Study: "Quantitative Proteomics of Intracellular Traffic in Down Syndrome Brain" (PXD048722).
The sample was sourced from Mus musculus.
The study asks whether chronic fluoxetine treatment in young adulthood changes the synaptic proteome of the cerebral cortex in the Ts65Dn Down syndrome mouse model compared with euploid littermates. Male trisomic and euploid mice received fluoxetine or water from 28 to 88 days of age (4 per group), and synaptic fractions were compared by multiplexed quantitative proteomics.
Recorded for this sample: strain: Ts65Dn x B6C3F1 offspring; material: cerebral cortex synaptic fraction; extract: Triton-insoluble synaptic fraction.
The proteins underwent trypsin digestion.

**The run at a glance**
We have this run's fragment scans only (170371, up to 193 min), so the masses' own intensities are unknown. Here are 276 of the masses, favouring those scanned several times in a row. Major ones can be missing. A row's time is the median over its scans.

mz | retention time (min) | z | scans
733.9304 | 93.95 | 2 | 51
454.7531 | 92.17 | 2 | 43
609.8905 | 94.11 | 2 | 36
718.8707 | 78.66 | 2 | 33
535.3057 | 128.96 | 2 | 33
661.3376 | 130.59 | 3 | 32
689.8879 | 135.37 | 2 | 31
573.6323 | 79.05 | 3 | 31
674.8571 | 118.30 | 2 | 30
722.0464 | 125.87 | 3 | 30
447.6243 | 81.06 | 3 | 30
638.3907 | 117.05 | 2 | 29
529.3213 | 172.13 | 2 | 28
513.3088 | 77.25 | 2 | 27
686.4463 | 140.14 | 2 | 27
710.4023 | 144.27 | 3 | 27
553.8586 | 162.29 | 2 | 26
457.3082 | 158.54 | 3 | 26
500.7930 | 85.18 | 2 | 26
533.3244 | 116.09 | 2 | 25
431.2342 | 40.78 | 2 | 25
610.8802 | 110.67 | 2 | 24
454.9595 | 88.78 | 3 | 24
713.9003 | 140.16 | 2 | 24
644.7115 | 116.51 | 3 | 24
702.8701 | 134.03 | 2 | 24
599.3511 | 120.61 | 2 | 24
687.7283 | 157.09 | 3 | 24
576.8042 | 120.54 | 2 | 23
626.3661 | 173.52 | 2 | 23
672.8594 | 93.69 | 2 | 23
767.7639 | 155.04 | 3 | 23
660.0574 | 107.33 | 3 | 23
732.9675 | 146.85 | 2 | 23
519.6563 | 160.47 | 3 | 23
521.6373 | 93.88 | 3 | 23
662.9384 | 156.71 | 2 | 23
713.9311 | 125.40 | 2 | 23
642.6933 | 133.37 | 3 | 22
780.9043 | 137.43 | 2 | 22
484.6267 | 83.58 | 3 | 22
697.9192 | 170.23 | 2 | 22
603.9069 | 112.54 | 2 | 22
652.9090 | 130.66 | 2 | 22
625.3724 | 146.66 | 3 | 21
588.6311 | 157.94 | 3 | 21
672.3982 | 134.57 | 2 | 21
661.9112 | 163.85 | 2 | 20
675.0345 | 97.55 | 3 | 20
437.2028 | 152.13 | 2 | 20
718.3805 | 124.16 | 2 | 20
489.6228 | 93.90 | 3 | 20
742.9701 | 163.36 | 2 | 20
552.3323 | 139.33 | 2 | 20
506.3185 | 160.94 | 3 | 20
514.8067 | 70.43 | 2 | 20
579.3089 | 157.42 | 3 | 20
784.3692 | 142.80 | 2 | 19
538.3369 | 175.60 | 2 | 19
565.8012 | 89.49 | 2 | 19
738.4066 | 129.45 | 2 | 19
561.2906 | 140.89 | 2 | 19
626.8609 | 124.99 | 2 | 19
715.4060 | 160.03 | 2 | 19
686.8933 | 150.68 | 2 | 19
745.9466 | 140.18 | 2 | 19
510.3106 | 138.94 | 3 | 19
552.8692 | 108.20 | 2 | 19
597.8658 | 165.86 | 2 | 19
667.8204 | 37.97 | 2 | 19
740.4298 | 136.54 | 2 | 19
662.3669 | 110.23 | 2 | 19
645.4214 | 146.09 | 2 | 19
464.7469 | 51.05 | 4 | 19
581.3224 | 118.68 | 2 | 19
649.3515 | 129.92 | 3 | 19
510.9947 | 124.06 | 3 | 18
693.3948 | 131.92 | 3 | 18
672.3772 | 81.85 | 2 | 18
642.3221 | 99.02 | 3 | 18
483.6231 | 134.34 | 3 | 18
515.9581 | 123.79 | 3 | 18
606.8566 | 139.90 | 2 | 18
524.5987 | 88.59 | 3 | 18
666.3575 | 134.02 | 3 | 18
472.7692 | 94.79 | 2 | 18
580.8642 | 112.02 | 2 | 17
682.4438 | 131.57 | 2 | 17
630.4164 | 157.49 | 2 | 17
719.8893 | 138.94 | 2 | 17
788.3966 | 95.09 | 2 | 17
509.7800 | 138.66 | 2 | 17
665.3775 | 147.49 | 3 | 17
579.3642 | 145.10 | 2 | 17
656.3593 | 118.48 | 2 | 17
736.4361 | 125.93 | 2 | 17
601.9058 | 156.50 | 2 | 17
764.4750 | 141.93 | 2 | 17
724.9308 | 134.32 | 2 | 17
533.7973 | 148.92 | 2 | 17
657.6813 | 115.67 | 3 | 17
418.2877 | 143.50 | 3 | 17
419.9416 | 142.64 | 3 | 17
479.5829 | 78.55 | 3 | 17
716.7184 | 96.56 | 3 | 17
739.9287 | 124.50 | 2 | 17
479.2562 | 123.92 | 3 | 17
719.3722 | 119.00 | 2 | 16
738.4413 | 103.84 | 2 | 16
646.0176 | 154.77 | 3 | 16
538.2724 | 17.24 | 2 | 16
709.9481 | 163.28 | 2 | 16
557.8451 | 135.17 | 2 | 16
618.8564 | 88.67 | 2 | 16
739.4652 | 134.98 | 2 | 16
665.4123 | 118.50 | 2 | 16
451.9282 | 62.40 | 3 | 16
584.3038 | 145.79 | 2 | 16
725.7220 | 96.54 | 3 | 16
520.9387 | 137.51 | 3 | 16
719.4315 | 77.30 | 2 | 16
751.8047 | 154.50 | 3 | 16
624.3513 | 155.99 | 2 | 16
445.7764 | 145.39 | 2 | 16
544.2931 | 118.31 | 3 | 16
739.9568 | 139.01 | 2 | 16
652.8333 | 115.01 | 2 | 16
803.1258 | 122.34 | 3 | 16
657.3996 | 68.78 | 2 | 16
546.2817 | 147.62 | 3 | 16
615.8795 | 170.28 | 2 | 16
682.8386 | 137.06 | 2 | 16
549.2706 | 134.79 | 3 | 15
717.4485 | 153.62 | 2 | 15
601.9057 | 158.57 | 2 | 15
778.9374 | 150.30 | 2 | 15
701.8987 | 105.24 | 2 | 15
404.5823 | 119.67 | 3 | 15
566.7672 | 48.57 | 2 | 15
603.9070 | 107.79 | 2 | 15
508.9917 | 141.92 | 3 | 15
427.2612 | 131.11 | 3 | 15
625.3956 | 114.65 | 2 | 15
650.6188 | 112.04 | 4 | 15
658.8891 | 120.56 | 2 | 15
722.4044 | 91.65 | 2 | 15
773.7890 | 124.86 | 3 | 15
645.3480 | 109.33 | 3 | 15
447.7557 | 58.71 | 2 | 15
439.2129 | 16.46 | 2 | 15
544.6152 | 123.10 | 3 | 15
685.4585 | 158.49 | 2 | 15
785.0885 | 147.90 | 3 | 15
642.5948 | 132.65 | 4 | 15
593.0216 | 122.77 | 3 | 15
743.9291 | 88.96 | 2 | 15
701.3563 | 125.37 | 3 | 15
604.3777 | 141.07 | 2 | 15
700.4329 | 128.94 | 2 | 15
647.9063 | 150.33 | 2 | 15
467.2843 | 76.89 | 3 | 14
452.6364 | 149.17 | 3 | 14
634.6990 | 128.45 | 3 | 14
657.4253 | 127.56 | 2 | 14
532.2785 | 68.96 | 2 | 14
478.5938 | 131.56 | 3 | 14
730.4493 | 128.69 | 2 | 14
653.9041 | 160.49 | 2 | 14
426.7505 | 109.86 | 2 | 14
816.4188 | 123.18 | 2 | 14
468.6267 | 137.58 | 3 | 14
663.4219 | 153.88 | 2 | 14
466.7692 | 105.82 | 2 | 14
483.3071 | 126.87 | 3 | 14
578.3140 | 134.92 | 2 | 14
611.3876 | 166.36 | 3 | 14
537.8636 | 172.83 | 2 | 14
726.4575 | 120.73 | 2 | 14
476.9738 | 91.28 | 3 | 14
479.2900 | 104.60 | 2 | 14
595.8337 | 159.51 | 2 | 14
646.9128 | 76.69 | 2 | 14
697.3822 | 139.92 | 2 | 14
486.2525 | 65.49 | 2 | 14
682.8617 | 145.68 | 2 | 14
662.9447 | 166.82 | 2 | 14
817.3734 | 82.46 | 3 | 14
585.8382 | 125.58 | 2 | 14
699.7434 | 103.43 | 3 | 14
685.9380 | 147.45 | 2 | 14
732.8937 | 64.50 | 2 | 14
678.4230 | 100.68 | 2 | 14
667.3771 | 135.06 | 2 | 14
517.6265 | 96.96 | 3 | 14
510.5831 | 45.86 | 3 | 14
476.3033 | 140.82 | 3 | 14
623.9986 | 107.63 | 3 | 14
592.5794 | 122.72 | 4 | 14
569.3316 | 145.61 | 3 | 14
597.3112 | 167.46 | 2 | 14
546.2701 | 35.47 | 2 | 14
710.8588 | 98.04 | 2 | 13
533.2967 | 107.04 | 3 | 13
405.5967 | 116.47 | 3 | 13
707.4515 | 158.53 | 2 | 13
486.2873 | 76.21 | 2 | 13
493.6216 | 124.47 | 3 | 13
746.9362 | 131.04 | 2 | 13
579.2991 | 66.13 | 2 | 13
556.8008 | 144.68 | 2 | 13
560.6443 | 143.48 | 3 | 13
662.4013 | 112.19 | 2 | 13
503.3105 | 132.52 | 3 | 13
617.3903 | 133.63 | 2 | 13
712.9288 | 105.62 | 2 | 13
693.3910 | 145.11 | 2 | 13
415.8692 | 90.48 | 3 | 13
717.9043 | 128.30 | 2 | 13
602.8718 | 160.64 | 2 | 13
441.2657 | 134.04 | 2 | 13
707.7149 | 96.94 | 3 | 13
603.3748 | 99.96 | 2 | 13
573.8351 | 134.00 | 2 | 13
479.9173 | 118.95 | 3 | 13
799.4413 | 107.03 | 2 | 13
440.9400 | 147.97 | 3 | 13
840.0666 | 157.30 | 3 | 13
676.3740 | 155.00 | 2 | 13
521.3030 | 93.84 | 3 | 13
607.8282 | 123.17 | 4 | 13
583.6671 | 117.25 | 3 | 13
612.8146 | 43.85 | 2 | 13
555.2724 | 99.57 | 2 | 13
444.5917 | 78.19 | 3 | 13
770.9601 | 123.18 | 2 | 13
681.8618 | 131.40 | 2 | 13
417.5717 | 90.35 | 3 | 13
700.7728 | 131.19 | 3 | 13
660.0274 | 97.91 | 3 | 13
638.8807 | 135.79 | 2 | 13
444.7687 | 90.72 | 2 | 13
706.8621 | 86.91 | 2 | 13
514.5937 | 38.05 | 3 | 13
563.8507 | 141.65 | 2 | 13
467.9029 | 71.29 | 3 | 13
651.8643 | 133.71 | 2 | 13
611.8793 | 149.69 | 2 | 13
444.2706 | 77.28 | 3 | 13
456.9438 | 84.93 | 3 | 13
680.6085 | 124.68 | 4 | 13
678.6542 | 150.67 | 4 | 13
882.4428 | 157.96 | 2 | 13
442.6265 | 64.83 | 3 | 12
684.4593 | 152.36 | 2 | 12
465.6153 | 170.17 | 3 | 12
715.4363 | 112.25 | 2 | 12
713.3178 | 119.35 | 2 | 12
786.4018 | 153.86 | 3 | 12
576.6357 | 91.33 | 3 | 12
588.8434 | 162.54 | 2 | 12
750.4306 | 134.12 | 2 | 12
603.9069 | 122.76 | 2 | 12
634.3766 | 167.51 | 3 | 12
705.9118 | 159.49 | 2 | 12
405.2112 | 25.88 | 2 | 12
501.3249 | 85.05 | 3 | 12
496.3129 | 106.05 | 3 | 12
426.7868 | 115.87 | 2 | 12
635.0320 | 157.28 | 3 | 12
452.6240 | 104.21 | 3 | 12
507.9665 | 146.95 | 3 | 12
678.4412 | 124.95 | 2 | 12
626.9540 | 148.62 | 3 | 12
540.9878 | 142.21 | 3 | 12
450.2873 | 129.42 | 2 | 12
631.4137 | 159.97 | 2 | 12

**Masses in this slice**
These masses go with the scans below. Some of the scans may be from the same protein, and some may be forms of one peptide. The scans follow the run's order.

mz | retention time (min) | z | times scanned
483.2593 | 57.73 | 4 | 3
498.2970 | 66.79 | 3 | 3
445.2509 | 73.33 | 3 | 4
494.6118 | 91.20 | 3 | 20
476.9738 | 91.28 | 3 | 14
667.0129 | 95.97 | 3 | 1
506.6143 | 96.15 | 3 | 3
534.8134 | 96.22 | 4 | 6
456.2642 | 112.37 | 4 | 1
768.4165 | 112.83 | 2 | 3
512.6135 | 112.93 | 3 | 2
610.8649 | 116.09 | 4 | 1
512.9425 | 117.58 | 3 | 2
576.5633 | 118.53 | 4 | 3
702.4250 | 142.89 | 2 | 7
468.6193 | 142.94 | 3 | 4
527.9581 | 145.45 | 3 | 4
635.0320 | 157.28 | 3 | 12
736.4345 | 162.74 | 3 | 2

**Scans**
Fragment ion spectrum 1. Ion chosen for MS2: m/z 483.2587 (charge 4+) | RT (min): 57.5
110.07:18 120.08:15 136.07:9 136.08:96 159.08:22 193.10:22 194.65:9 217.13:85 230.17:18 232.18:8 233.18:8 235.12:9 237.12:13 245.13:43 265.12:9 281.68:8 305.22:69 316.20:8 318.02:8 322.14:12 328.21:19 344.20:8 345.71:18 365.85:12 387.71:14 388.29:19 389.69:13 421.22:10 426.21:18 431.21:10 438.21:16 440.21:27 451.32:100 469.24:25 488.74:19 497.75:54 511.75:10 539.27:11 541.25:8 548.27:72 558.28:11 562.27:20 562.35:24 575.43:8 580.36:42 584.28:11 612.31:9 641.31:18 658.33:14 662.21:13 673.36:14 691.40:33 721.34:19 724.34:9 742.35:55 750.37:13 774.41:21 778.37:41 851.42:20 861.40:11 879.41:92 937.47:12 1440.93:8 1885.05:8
Peptide call: TGYTYRHPFVQEK[TMTpro], confident
Source protein: Beta-adducin (Add2, Q9QYB8)
Ion assignments:
451.32	y1
580.36	y2
159.08	b2
322.14	b3
742.35	b6
879.41	b7
440.21	b7++
488.74	b8++
562.27	b9++
562.35	y2-H2O
281.68	y2-H2O++
691.40	y3-NH3
345.71	y3-H2O++
724.34	b6-H2O
861.40	b7-H2O
431.21	b7-H2O++
851.42	a7
217.13	internal PF-CO
235.12	internal HP
237.12	internal YT-CO
245.13	internal PF
265.12	internal YT
344.20	internal PFV
421.22	internal TYR
558.28	internal TYRH
584.28	internal YTYR
110.07	Imm-H
120.08	Imm-F
136.08	Imm-Y
305.22	tag ion

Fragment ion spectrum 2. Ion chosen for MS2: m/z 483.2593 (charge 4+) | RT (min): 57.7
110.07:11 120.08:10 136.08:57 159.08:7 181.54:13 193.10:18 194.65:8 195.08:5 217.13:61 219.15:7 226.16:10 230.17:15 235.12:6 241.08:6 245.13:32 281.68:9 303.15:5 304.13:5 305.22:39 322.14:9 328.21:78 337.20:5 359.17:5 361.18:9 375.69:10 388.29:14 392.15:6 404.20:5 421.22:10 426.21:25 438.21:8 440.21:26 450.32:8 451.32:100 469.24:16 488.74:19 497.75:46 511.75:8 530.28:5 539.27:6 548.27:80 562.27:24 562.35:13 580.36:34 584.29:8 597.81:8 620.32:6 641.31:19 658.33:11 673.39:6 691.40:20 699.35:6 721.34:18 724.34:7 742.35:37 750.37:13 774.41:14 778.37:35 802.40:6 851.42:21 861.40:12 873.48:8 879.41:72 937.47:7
Same precursor as scan 1 and at about the same time. Shared peaks include that scan's b3, b6, b7, b7++, b8++, b9++, y1 and y2.
Peptide call: TGYTYRHPFVQEK[TMTpro], confident
Source protein: Beta-adducin (Add2, Q9QYB8)
Ion assignments:
451.32	y1
226.16	y1++
580.36	y2
159.08	b2
322.14	b3
742.35	b6
879.41	b7
440.21	b7++
488.74	b8++
562.27	b9++
562.35	y2-H2O
281.68	y2-H2O++
691.40	y3-NH3
304.13	b3-H2O
724.34	b6-H2O
861.40	b7-H2O
851.42	a7
421.22	internal TYR
584.29	internal YTYR
110.07	Imm-H
120.08	Imm-F
136.08	Imm-Y
305.22	tag ion

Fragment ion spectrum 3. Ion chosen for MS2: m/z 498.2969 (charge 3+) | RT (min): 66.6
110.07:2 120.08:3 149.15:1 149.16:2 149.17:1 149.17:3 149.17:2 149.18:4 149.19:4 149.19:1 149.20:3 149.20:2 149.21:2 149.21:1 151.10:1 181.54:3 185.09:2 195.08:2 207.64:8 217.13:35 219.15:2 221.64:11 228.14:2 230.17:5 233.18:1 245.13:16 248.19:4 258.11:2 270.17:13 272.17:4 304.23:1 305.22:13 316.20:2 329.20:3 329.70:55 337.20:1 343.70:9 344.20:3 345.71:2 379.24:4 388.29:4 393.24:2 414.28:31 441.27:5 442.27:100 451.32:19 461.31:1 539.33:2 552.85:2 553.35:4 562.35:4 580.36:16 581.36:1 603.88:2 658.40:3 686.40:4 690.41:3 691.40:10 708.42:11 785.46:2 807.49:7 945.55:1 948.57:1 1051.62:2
Compared with scan 1, this peptide measures about 437.14 Da lighter. The peaks in common include scan 1's y1 and y2. Shifted by that mass, divided by the ion's charge: scan 1's b7 to 442.27 (b1 here), b7++ to 221.64 (b1++ here), b8++ to 270.17 (b2++ here), b9++ to 343.70 (b3++ here).
Peptide call: [TMTpro]-HPFVQEK[TMTpro], confident
Source protein: Beta-adducin (Add2, Q9QYB8)
Ion assignments:
451.32	y1
580.36	y2
708.42	y3
807.49	y4
1051.62	y6
442.27	b1
221.64	b1++
539.33	b2
270.17	b2++
686.40	b3
343.70	b3++
785.46	b4
393.24	b4++
562.35	y2-H2O
690.41	y3-H2O
691.40	y3-NH3
345.71	y3-H2O++
414.28	a1
658.40	a3
217.13	internal PF-CO
228.14	internal VQ
245.13	internal PF
258.11	internal QE
344.20	internal PFV
110.07	Imm-H
120.08	Imm-F
305.22	tag ion

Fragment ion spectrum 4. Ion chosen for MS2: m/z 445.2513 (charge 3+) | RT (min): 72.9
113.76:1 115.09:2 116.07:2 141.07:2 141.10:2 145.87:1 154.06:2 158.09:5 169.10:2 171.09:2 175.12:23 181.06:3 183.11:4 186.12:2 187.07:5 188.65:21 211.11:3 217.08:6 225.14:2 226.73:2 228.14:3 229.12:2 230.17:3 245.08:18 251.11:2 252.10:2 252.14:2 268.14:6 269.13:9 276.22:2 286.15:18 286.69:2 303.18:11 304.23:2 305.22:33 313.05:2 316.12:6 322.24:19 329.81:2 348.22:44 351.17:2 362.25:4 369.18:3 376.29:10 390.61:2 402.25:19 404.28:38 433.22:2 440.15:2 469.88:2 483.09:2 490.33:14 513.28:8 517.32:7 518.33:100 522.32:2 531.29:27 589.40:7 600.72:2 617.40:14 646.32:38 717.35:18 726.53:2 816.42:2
Peptide call: [TMTpro]-VNVADEVQR, confident
Source protein: Beta-adducin (Add2, Q9QYB8)
Ion assignments:
175.12	y1
303.18	y2
402.25	y3
531.29	y4
646.32	y5
717.35	y6
816.42	y7
404.28	b1
518.33	b2
617.40	b3
158.09	y1-NH3
286.15	y2-NH3
513.28	y4-H2O
376.29	a1
490.33	a2
589.40	a3
187.07	internal AD
211.11	internal EV-H2O
217.08	internal DE-CO
228.14	internal VQ
229.12	internal EV
245.08	internal DE
316.12	internal ADE
305.22	tag ion

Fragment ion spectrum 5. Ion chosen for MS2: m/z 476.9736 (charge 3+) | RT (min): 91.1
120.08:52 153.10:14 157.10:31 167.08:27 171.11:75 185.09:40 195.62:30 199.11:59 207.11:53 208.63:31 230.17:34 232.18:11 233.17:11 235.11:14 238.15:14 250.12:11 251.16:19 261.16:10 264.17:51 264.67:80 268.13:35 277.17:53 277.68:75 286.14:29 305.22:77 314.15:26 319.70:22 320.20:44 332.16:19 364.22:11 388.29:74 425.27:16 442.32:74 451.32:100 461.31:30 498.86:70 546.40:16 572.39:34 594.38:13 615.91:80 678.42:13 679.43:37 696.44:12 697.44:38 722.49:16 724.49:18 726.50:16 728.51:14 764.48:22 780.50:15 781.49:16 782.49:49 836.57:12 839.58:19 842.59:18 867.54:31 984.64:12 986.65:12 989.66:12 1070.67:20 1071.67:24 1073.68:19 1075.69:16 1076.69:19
Peptide call: TPSFLK[TMTpro]K[TMTpro], confident
Source protein: Beta-adducin (Add2, Q9QYB8) (or a close relative)
Ion assignments:
451.32	y1
442.32	y2++
498.86	y3++
572.39	y4++
615.91	y5++
199.11	b2
286.14	b3
268.13	b3-H2O
171.11	a2
314.15	internal PSF-H2O
332.16	internal PSF
780.50	internal SFLK[TMTpro]
120.08	Imm-F
305.22	tag ion

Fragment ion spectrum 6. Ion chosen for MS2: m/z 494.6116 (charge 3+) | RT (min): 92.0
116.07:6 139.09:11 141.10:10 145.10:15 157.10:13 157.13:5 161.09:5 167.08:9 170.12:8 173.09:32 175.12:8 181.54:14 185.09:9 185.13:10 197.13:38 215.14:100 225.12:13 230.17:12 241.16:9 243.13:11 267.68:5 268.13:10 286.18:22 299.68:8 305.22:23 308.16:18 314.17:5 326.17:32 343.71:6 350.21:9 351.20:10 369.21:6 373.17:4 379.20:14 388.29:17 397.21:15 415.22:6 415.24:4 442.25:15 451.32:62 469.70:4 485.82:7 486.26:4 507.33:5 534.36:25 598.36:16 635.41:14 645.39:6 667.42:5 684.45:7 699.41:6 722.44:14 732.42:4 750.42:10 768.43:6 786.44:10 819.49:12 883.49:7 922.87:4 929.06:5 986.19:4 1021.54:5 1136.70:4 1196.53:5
Peptide call: no peptide assigned

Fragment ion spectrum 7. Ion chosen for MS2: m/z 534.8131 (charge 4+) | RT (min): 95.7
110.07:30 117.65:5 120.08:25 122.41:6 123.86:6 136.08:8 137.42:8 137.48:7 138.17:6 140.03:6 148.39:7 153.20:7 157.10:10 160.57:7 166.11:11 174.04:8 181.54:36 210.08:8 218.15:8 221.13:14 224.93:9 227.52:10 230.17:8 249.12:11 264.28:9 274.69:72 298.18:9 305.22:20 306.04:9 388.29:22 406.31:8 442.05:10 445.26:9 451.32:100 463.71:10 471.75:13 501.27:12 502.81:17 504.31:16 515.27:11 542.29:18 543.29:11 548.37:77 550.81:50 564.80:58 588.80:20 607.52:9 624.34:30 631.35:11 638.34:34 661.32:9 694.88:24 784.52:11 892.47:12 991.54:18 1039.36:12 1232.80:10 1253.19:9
Peptide call: VSK[TMTpro]EQDHFLISPK[TMTpro], confident
Source protein: Beta-adducin (Add2, Q9QYB8)
Ion assignments:
451.32	y1
548.37	y2
274.69	y2++
991.54	b6
564.80	b7++
638.34	b8++
694.88	b9++
110.07	Imm-H
120.08	Imm-F
305.22	tag ion

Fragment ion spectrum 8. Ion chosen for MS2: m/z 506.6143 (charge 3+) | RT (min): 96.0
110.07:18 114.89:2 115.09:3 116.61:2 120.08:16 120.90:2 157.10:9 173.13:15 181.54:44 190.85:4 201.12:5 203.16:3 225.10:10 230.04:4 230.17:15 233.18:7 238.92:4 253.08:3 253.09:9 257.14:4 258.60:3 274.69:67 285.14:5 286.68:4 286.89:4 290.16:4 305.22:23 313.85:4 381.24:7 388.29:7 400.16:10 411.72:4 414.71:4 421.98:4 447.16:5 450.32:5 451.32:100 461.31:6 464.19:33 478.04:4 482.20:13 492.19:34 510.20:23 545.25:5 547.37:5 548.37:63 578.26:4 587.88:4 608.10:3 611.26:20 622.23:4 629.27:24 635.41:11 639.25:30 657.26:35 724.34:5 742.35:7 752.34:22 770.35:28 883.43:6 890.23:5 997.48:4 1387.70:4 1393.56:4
Relative to scan 7, this peptide measures about 618.40 Da lighter. Recurring here: scan 7's y1, y2 and y2++.
Peptide call: EQDHFLISPK[TMTpro], confident
Source protein: Beta-adducin (Add2, Q9QYB8)
Ion assignments:
451.32	y1
548.37	y2
274.69	y2++
635.41	y3
510.20	b4
657.26	b5
770.35	b6
883.43	b7
492.19	b4-H2O
639.25	b5-H2O
752.34	b6-H2O
482.20	a4
629.27	a5
742.35	a6
173.13	internal IS-CO
201.12	internal IS
225.10	internal DH-CO
253.09	internal DH
257.14	internal HF-CO
285.14	internal HF
400.16	internal DHF
110.07	Imm-H
120.08	Imm-F
305.22	tag ion

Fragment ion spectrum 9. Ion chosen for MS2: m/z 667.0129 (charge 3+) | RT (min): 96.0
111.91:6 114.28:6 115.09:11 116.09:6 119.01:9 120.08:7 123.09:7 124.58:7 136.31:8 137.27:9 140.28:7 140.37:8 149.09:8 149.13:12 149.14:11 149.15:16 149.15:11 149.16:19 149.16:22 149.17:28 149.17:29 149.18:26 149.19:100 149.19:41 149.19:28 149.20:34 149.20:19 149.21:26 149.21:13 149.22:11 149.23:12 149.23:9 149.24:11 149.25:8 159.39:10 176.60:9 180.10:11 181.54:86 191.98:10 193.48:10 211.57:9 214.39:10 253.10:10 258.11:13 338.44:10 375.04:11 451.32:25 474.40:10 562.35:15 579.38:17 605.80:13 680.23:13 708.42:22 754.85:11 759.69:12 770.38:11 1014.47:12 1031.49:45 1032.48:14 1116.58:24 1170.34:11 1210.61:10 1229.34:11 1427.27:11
Peptide call: AADLRQDFNLM[Oxidation]EQK[TMTpro], fairly confident
Source protein: Beta-adducin (Add2, Q9QYB8)
Ion assignments:
451.32	y1
579.38	y2
708.42	y3
258.11	b3
770.38	b7
1031.49	b9
562.35	y2-NH3
1014.47	b9-NH3
115.09	a2
120.08	Imm-F

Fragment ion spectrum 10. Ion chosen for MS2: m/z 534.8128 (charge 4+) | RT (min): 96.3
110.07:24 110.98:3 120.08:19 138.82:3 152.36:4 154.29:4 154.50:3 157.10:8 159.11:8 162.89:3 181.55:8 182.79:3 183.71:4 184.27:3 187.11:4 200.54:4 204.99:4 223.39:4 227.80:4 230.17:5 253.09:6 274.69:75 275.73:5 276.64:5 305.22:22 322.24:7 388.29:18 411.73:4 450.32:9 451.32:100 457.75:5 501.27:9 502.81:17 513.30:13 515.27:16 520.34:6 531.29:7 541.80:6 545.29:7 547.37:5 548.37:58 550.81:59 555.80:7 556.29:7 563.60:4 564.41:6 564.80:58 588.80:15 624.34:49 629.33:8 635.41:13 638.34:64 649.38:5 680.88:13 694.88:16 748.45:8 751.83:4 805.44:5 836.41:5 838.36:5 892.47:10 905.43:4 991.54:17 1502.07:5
Same precursor as scan 7. Recurring here: scan 7's b6, b7++, b8++, b9++, y1, y2 and y2++.
Peptide call: VSK[TMTpro]EQDHFLISPK[TMTpro], confident
Source protein: Beta-adducin (Add2, Q9QYB8)
Ion assignments:
451.32	y1
548.37	y2
274.69	y2++
635.41	y3
187.11	b2
748.45	b4
991.54	b6
564.80	b7++
638.34	b8++
694.88	b9++
555.80	b7-H2O++
556.29	b7-NH3++
629.33	b8-H2O++
159.11	a2
253.09	internal DH
520.34	internal SK[TMTpro]
649.38	internal SK[TMTpro]E
805.44	internal K[TMTpro]EQD
110.07	Imm-H
120.08	Imm-F
305.22	tag ion

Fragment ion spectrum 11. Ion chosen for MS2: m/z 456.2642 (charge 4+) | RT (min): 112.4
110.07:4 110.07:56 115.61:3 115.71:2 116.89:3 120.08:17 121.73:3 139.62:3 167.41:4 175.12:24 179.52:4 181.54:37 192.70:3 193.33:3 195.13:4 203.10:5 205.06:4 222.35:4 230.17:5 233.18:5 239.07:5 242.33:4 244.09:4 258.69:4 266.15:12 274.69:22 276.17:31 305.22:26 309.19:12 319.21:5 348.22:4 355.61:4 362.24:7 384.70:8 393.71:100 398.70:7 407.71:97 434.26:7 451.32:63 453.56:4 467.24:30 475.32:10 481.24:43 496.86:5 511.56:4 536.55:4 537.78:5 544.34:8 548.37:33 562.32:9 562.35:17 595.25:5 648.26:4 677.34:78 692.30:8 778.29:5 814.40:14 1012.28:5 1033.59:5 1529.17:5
Relative to scan 8, this peptide measures about 304.21 Da heavier. Shared peaks include that scan's y1, y2 and y2++. Shifted by that mass: scan 8's b4 to 814.40.
Peptide call: [TMTpro]-EQDHFLISPK[TMTpro], confident
Source protein: Beta-adducin (Add2, Q9QYB8)
Ion assignments:
451.32	y1
548.37	y2
274.69	y2++
434.26	b1
562.32	b2
677.34	b3
814.40	b4
407.71	b4++
481.24	b5++
537.78	b6++
398.70	b4-H2O++
244.09	internal QD
110.07	Imm-H
120.08	Imm-F
305.22	tag ion

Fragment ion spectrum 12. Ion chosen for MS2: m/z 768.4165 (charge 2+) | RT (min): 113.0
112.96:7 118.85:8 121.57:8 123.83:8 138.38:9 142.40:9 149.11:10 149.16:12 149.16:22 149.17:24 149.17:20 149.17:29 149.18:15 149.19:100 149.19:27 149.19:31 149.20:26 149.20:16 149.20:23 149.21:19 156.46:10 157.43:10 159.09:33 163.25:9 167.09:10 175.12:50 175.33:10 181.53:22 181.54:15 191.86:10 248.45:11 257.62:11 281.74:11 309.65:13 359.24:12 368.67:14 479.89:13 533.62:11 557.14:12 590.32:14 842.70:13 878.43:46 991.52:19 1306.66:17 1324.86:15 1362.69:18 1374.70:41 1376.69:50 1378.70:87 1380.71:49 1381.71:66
Peptide call: [TMTpro]-GNNSSNIWALR, confident
Source protein: Beta-adducin (Add2, Q9QYB8)
Ion assignments:
175.12	y1
359.24	y3
590.32	b3
878.43	b6
991.52	b7
159.09	Imm-W

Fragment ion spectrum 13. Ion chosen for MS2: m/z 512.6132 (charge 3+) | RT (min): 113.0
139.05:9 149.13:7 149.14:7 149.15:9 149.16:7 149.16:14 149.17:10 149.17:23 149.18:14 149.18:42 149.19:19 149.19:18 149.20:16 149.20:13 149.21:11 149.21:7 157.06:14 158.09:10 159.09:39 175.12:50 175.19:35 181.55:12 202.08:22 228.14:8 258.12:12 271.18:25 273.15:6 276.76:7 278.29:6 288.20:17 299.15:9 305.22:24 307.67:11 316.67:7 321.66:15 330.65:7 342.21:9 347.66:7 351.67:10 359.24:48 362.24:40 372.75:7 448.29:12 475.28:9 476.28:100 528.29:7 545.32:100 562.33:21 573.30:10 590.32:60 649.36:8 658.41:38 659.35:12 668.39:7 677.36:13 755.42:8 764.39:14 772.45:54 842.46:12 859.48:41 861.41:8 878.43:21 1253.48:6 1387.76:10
Same neutral mass as scan 12, in a different charge state and at about the same time. The peaks in common include scan 12's b3, b6, y1 and y3.
Peptide call: [TMTpro]-GNNSSNIWALR, confident
Source protein: Beta-adducin (Add2, Q9QYB8)
Ion assignments:
175.12	y1
288.20	y2
359.24	y3
545.32	y4
658.41	y5
772.45	y6
859.48	y7
362.24	b1
476.28	b2
590.32	b3
677.36	b4
764.39	b5
878.43	b6
158.09	y1-NH3
271.18	y2-NH3
342.21	y3-NH3
528.29	y4-NH3
755.42	y6-NH3
842.46	y7-NH3
573.30	b3-NH3
659.35	b4-H2O
861.41	b6-NH3
448.29	a2
562.33	a3
649.36	a4
202.08	internal NS
228.14	internal NI
258.12	internal WA
159.09	Imm-W
305.22	tag ion

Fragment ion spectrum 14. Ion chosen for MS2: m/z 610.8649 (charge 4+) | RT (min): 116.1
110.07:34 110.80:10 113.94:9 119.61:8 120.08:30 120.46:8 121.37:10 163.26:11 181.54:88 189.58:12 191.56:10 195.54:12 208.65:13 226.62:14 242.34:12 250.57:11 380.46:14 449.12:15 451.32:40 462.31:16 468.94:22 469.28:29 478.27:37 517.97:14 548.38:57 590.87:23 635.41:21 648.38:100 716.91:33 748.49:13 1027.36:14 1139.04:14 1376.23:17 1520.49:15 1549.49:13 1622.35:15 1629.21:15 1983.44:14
Compared with scan 7, the neutral mass is about 304.21 Da heavier. Recurring here: that scan's y1 and y2. Moved by the same mass, divided by the ion's charge: that scan's b7++ to 716.91.
Peptide call: [TMTpro]-VSK[TMTpro]EQDHFLISPK[TMTpro], confident
Source protein: Beta-adducin (Add2, Q9QYB8)
Ion assignments:
451.32	y1
548.38	y2
635.41	y3
748.49	y4
462.31	b3++
590.87	b5++
648.38	b6++
716.91	b7++
478.27	b7+++
110.07	Imm-H
120.08	Imm-F

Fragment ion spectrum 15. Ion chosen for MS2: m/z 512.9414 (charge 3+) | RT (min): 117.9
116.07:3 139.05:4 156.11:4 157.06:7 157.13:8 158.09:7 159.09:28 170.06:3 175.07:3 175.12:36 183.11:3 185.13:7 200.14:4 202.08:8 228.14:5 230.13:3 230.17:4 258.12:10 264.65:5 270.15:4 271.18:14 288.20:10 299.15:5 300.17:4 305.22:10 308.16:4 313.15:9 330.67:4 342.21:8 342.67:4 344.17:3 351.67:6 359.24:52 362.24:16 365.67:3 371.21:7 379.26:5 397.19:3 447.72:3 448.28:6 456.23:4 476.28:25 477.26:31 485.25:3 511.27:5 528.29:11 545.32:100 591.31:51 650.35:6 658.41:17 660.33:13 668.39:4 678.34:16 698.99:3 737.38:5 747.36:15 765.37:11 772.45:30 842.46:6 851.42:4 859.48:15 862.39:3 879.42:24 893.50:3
Peptide call: [TMTpro]-GNN[Deamidated]SSNIWALR, tentative; or [TMTpro]-GN[Deamidated]NSSNIWALR, tentative
Source protein: Beta-adducin (Add2, Q9QYB8)
Ion assignments (best match):
175.12	y1
288.20	y2
359.24	y3
545.32	y4
658.41	y5
772.45	y6
859.48	y7
362.24	b1
476.28	b2
591.31	b3
678.34	b4
765.37	b5
879.42	b6
158.09	y1-NH3
271.18	y2-NH3
342.21	y3-NH3
528.29	y4-NH3
264.65	y4-NH3++
842.46	y7-NH3
660.33	b4-H2O
747.36	b5-H2O
862.39	b6-NH3
448.28	a2
650.35	a4
737.38	a5
851.42	a6
157.06	internal SS-H2O
157.13	internal AL-CO
175.07	internal SS
185.13	internal AL
200.14	internal NI-CO
202.08	internal SN
228.14	internal NI
230.13	internal WA-CO
258.12	internal WA
300.17	internal IW
371.21	internal IWA
485.25	internal NIWA
159.09	Imm-W
305.22	tag ion

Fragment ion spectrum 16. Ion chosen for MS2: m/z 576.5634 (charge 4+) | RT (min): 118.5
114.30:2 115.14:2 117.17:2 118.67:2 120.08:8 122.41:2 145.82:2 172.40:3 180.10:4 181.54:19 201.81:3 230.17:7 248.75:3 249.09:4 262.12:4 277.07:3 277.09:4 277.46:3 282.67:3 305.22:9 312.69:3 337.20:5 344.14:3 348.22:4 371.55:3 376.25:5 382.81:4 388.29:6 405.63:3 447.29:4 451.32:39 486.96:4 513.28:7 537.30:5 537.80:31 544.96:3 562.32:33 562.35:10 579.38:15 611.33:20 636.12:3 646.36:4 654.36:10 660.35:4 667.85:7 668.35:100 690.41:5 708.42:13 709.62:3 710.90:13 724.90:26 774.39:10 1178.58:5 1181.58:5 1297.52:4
Relative to scan 9, this peptide measures about 304.21 Da heavier. The peaks in common include that scan's y1, y2 and y3. Moved by the same mass: scan 9's b3 to 562.32.
Peptide call: [TMTpro]-AADLRQDFNLM[Oxidation]EQK[TMTpro], confident
Source protein: Beta-adducin (Add2, Q9QYB8)
Ion assignments:
451.32	y1
579.38	y2
708.42	y3
376.25	b1
447.29	b2
562.32	b3
537.80	b7++
611.33	b8++
668.35	b9++
724.90	b10++
562.35	y2-NH3
690.41	y3-H2O
249.09	internal M[Oxidation]E-CO
262.12	internal FN
277.09	internal M[Oxidation]E
513.28	internal DLRQ
120.08	Imm-F
305.22	tag ion

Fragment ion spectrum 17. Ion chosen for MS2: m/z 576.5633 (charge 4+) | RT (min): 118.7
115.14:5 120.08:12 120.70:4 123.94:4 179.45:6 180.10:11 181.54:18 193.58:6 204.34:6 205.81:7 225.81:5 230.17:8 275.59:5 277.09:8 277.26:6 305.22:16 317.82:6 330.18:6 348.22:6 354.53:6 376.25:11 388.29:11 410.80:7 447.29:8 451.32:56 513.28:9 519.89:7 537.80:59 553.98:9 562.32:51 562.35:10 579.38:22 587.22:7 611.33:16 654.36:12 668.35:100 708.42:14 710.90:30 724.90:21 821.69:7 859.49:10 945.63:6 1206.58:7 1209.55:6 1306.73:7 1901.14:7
The same precursor as scan 16 and at about the same time. The peaks in common include that scan's b3, b7++, b8++, b9++, b10++, y1, y2 and y3.
Peptide call: [TMTpro]-AADLRQDFNLM[Oxidation]EQK[TMTpro], confident
Source protein: Beta-adducin (Add2, Q9QYB8)
Ion assignments:
451.32	y1
579.38	y2
708.42	y3
376.25	b1
447.29	b2
562.32	b3
537.80	b7++
611.33	b8++
668.35	b9++
724.90	b10++
562.35	y2-NH3
277.09	internal M[Oxidation]E
513.28	internal DLRQ
120.08	Imm-F
305.22	tag ion

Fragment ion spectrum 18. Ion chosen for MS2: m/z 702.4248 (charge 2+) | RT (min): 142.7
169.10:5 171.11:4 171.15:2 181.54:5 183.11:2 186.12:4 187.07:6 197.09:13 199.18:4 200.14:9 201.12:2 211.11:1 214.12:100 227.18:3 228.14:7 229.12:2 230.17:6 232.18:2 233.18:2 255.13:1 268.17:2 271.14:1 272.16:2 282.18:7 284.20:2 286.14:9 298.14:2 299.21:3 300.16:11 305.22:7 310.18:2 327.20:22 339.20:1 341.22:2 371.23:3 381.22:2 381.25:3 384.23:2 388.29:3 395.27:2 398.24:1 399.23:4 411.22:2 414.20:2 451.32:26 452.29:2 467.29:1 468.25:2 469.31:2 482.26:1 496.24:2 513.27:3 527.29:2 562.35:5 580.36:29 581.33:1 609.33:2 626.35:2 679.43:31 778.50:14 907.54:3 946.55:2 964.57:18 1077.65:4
Peptide call: VNILGEVVEK[TMTpro], confident
Source protein: Beta-adducin (Add2, Q9QYB8)
Ion assignments:
451.32	y1
580.36	y2
679.43	y3
778.50	y4
907.54	y5
964.57	y6
1077.65	y7
214.12	b2
327.20	b3
626.35	b6
562.35	y2-H2O
946.55	y6-H2O
197.09	b2-NH3
310.18	b3-NH3
609.33	b6-NH3
186.12	a2
299.21	a3
171.11	internal LG
187.07	internal GE
199.18	internal IL-CO
200.14	internal NI-CO
201.12	internal EV-CO
211.11	internal EV-H2O
227.18	internal IL
228.14	internal NI
229.12	internal EV
284.20	internal ILG
286.14	internal GEV
300.16	internal LGE
341.22	internal NIL
398.24	internal NILG
399.23	internal LGEV
305.22	tag ion

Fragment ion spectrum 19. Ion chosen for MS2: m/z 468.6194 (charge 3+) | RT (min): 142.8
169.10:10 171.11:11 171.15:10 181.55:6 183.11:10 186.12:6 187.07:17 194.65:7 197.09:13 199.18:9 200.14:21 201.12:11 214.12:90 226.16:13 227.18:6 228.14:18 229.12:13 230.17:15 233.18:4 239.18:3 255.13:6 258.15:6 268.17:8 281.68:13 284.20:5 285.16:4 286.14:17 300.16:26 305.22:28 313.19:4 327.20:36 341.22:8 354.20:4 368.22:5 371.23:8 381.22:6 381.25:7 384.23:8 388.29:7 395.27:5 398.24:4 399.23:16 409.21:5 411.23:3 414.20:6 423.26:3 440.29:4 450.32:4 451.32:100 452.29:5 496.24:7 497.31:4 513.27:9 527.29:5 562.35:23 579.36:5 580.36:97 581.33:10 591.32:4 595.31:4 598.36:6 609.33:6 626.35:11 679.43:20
The same neutral mass as scan 18, in a different charge state and at about the same time. Shared peaks include scan 18's b2, b3, b6, y1, y2 and y3.
Peptide call: VNILGEVVEK[TMTpro], confident
Source protein: Beta-adducin (Add2, Q9QYB8)
Ion assignments:
451.32	y1
226.16	y1++
580.36	y2
679.43	y3
214.12	b2
327.20	b3
440.29	b4
497.31	b5
626.35	b6
562.35	y2-H2O
281.68	y2-H2O++
197.09	b2-NH3
423.26	b4-NH3
609.33	b6-NH3
186.12	a2
598.36	a6
171.11	internal LG
187.07	internal GE
199.18	internal IL-CO
200.14	internal NI-CO
201.12	internal EV-CO
227.18	internal IL
228.14	internal NI
229.12	internal EV
284.20	internal ILG
286.14	internal GEV
300.16	internal LGE
341.22	internal NIL
398.24	internal NILG
399.23	internal LGEV
305.22	tag ion

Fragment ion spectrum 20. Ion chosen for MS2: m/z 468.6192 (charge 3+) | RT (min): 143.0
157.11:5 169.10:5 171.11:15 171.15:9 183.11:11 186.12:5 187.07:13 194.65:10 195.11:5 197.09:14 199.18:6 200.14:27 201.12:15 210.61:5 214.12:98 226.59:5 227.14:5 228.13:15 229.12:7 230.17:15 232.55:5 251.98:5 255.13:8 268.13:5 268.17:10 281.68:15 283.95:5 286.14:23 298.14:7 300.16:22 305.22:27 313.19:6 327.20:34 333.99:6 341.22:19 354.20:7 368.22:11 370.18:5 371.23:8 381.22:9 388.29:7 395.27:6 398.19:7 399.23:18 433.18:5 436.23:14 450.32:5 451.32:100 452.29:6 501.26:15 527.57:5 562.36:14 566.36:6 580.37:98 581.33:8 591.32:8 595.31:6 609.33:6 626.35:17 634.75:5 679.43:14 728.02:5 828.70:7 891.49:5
Same precursor as scan 19 and at about the same time. Shared peaks include that scan's b2, b3, b6, y1, y2 and y3.
Peptide call: VNILGEVVEK[TMTpro], confident
Source protein: Beta-adducin (Add2, Q9QYB8)
Ion assignments:
451.32	y1
580.37	y2
679.43	y3
214.12	b2
327.20	b3
626.35	b6
562.36	y2-H2O
281.68	y2-H2O++
197.09	b2-NH3
609.33	b6-NH3
186.12	a2
171.11	internal LG
187.07	internal GE
200.14	internal NI-CO
201.12	internal EV-CO
228.13	internal NI
229.12	internal EV
268.13	internal GEV-H2O
286.14	internal GEV
300.16	internal LGE
341.22	internal NIL
399.23	internal LGEV
305.22	tag ion

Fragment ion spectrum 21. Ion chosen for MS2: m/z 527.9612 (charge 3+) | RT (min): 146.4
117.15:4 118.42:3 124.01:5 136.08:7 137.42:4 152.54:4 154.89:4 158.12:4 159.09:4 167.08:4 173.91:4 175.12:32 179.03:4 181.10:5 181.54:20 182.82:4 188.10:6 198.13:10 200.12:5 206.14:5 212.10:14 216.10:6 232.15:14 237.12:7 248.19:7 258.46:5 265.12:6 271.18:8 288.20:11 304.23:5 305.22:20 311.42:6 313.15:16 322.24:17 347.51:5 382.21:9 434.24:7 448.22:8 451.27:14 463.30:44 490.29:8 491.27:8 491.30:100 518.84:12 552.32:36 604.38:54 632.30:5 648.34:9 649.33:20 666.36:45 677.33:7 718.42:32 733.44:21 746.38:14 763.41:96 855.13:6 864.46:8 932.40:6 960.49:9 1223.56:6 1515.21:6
Peptide call: [TMTpro]-WLNTPNTYLR, confident
Source protein: Beta-adducin (Add2, Q9QYB8)
Ion assignments:
175.12	y1
288.20	y2
451.27	y3
552.32	y4
666.36	y5
763.41	y6
382.21	y6++
864.46	y7
491.30	b1
604.38	b2
718.42	b3
271.18	y2-NH3
434.24	y3-NH3
648.34	y5-H2O
649.33	y5-NH3
746.38	y6-NH3
960.49	y8-H2O
463.30	a1
188.10	internal NT-CO
212.10	internal PN
216.10	internal NT
237.12	internal TY-CO
265.12	internal TY
313.15	internal NTP
136.08	Imm-Y
159.09	Imm-W
305.22	tag ion

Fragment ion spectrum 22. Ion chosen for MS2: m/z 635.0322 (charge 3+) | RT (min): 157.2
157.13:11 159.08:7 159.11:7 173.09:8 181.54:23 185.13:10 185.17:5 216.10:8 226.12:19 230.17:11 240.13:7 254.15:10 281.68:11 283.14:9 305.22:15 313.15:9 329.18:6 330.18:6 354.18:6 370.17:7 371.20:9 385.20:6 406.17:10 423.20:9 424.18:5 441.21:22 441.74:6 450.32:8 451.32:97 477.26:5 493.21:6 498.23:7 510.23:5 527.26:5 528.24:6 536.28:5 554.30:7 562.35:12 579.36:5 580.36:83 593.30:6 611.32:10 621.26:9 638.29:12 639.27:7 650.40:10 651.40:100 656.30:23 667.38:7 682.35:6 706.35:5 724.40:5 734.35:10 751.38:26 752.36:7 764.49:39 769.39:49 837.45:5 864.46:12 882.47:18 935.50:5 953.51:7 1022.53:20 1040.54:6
Peptide call: SAGPQSQLLASVIAEK[TMTpro], confident
Source protein: Beta-adducin (Add2, Q9QYB8)
Ion assignments:
451.32	y1
580.36	y2
651.40	y3
764.49	y4
159.08	b2
216.10	b3
313.15	b4
441.21	b5
528.24	b6
656.30	b7
769.39	b8
882.47	b9
953.51	b10
1040.54	b11
562.35	y2-H2O
281.68	y2-H2O++
423.20	b5-H2O
424.18	b5-NH3
510.23	b6-H2O
638.29	b7-H2O
639.27	b7-NH3
751.38	b8-H2O
752.36	b8-NH3
864.46	b9-H2O
935.50	b10-H2O
1022.53	b11-H2O
157.13	internal LA-CO
185.13	internal LA
226.12	internal PQ
283.14	internal GPQ
329.18	internal SQL
354.18	internal AGPQ
370.17	internal GPQS
554.30	internal PQSQL
667.38	internal PQSQLL
305.22	tag ion

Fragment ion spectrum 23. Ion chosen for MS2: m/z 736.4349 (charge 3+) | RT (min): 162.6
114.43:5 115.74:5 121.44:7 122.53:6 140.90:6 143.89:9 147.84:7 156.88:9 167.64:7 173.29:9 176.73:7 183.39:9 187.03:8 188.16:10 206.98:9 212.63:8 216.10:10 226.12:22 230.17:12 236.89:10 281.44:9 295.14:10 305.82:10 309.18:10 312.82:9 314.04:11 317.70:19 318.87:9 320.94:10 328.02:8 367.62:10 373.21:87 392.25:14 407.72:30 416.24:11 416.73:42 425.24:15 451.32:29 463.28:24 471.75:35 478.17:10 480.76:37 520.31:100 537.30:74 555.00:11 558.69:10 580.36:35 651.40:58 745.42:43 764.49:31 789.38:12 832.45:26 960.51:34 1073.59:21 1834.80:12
Compared with scan 22, this peptide measures about 304.21 Da heavier. The peaks in common include scan 22's y1, y2, y3 and y4. Moved by the same mass: that scan's b2 to 463.28, b3 to 520.31, b5 to 745.42, b6 to 832.45, b7 to 960.51.
Peptide call: [TMTpro]-SAGPQSQLLASVIAEK[TMTpro], confident
Source protein: Beta-adducin (Add2, Q9QYB8)
Ion assignments:
451.32	y1
580.36	y2
651.40	y3
764.49	y4
392.25	b1
463.28	b2
520.31	b3
745.42	b5
832.45	b6
960.51	b7
1073.59	b8
226.12	internal AGP

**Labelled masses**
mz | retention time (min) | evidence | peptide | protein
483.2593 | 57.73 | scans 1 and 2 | TGYTYRHPFVQEK[TMTpro] | Add2
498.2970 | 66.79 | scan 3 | [TMTpro]-HPFVQEK[TMTpro] | Add2
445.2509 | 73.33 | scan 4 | [TMTpro]-VNVADEVQR | Add2
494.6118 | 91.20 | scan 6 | no label | -
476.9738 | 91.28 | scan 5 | TPSFLK[TMTpro]K[TMTpro] | Add2 (or a close relative)
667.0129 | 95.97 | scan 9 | AADLRQDFNLM[Oxidation]EQK[TMTpro] | Add2
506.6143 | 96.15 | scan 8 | EQDHFLISPK[TMTpro] | Add2
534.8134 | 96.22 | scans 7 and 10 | VSK[TMTpro]EQDHFLISPK[TMTpro] | Add2
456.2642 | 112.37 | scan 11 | [TMTpro]-EQDHFLISPK[TMTpro] | Add2
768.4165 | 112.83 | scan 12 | [TMTpro]-GNNSSNIWALR | Add2
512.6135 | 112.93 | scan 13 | [TMTpro]-GNNSSNIWALR | Add2
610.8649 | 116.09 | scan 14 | [TMTpro]-VSK[TMTpro]EQDHFLISPK[TMTpro] | Add2
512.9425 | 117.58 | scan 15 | [TMTpro]-GNN[Deamidated]SSNIWALR (site uncertain) | Add2
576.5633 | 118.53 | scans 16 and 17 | [TMTpro]-AADLRQDFNLM[Oxidation]EQK[TMTpro] | Add2
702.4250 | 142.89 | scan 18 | VNILGEVVEK[TMTpro] | Add2
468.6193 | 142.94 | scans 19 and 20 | VNILGEVVEK[TMTpro] | Add2
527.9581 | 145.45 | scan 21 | [TMTpro]-WLNTPNTYLR | Add2
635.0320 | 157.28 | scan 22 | SAGPQSQLLASVIAEK[TMTpro] | Add2
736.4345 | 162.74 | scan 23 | [TMTpro]-SAGPQSQLLASVIAEK[TMTpro] | Add2

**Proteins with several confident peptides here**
- Scans 1, 2, 3, 4, 5, 7, 8, 9, 10, 11, 12, 13, 14, 15, 16, 17, 18, 19, 20, 21, 22 and 23: 11 peptides of Beta-adducin (Add2, Q9QYB8). These scans cover residues 38-51, 78-88, 161-173, 188-197, 379-391, 433-451, 512-527 and 710-716 of its 725 residues. 1 of the peptides could also come from a close relative.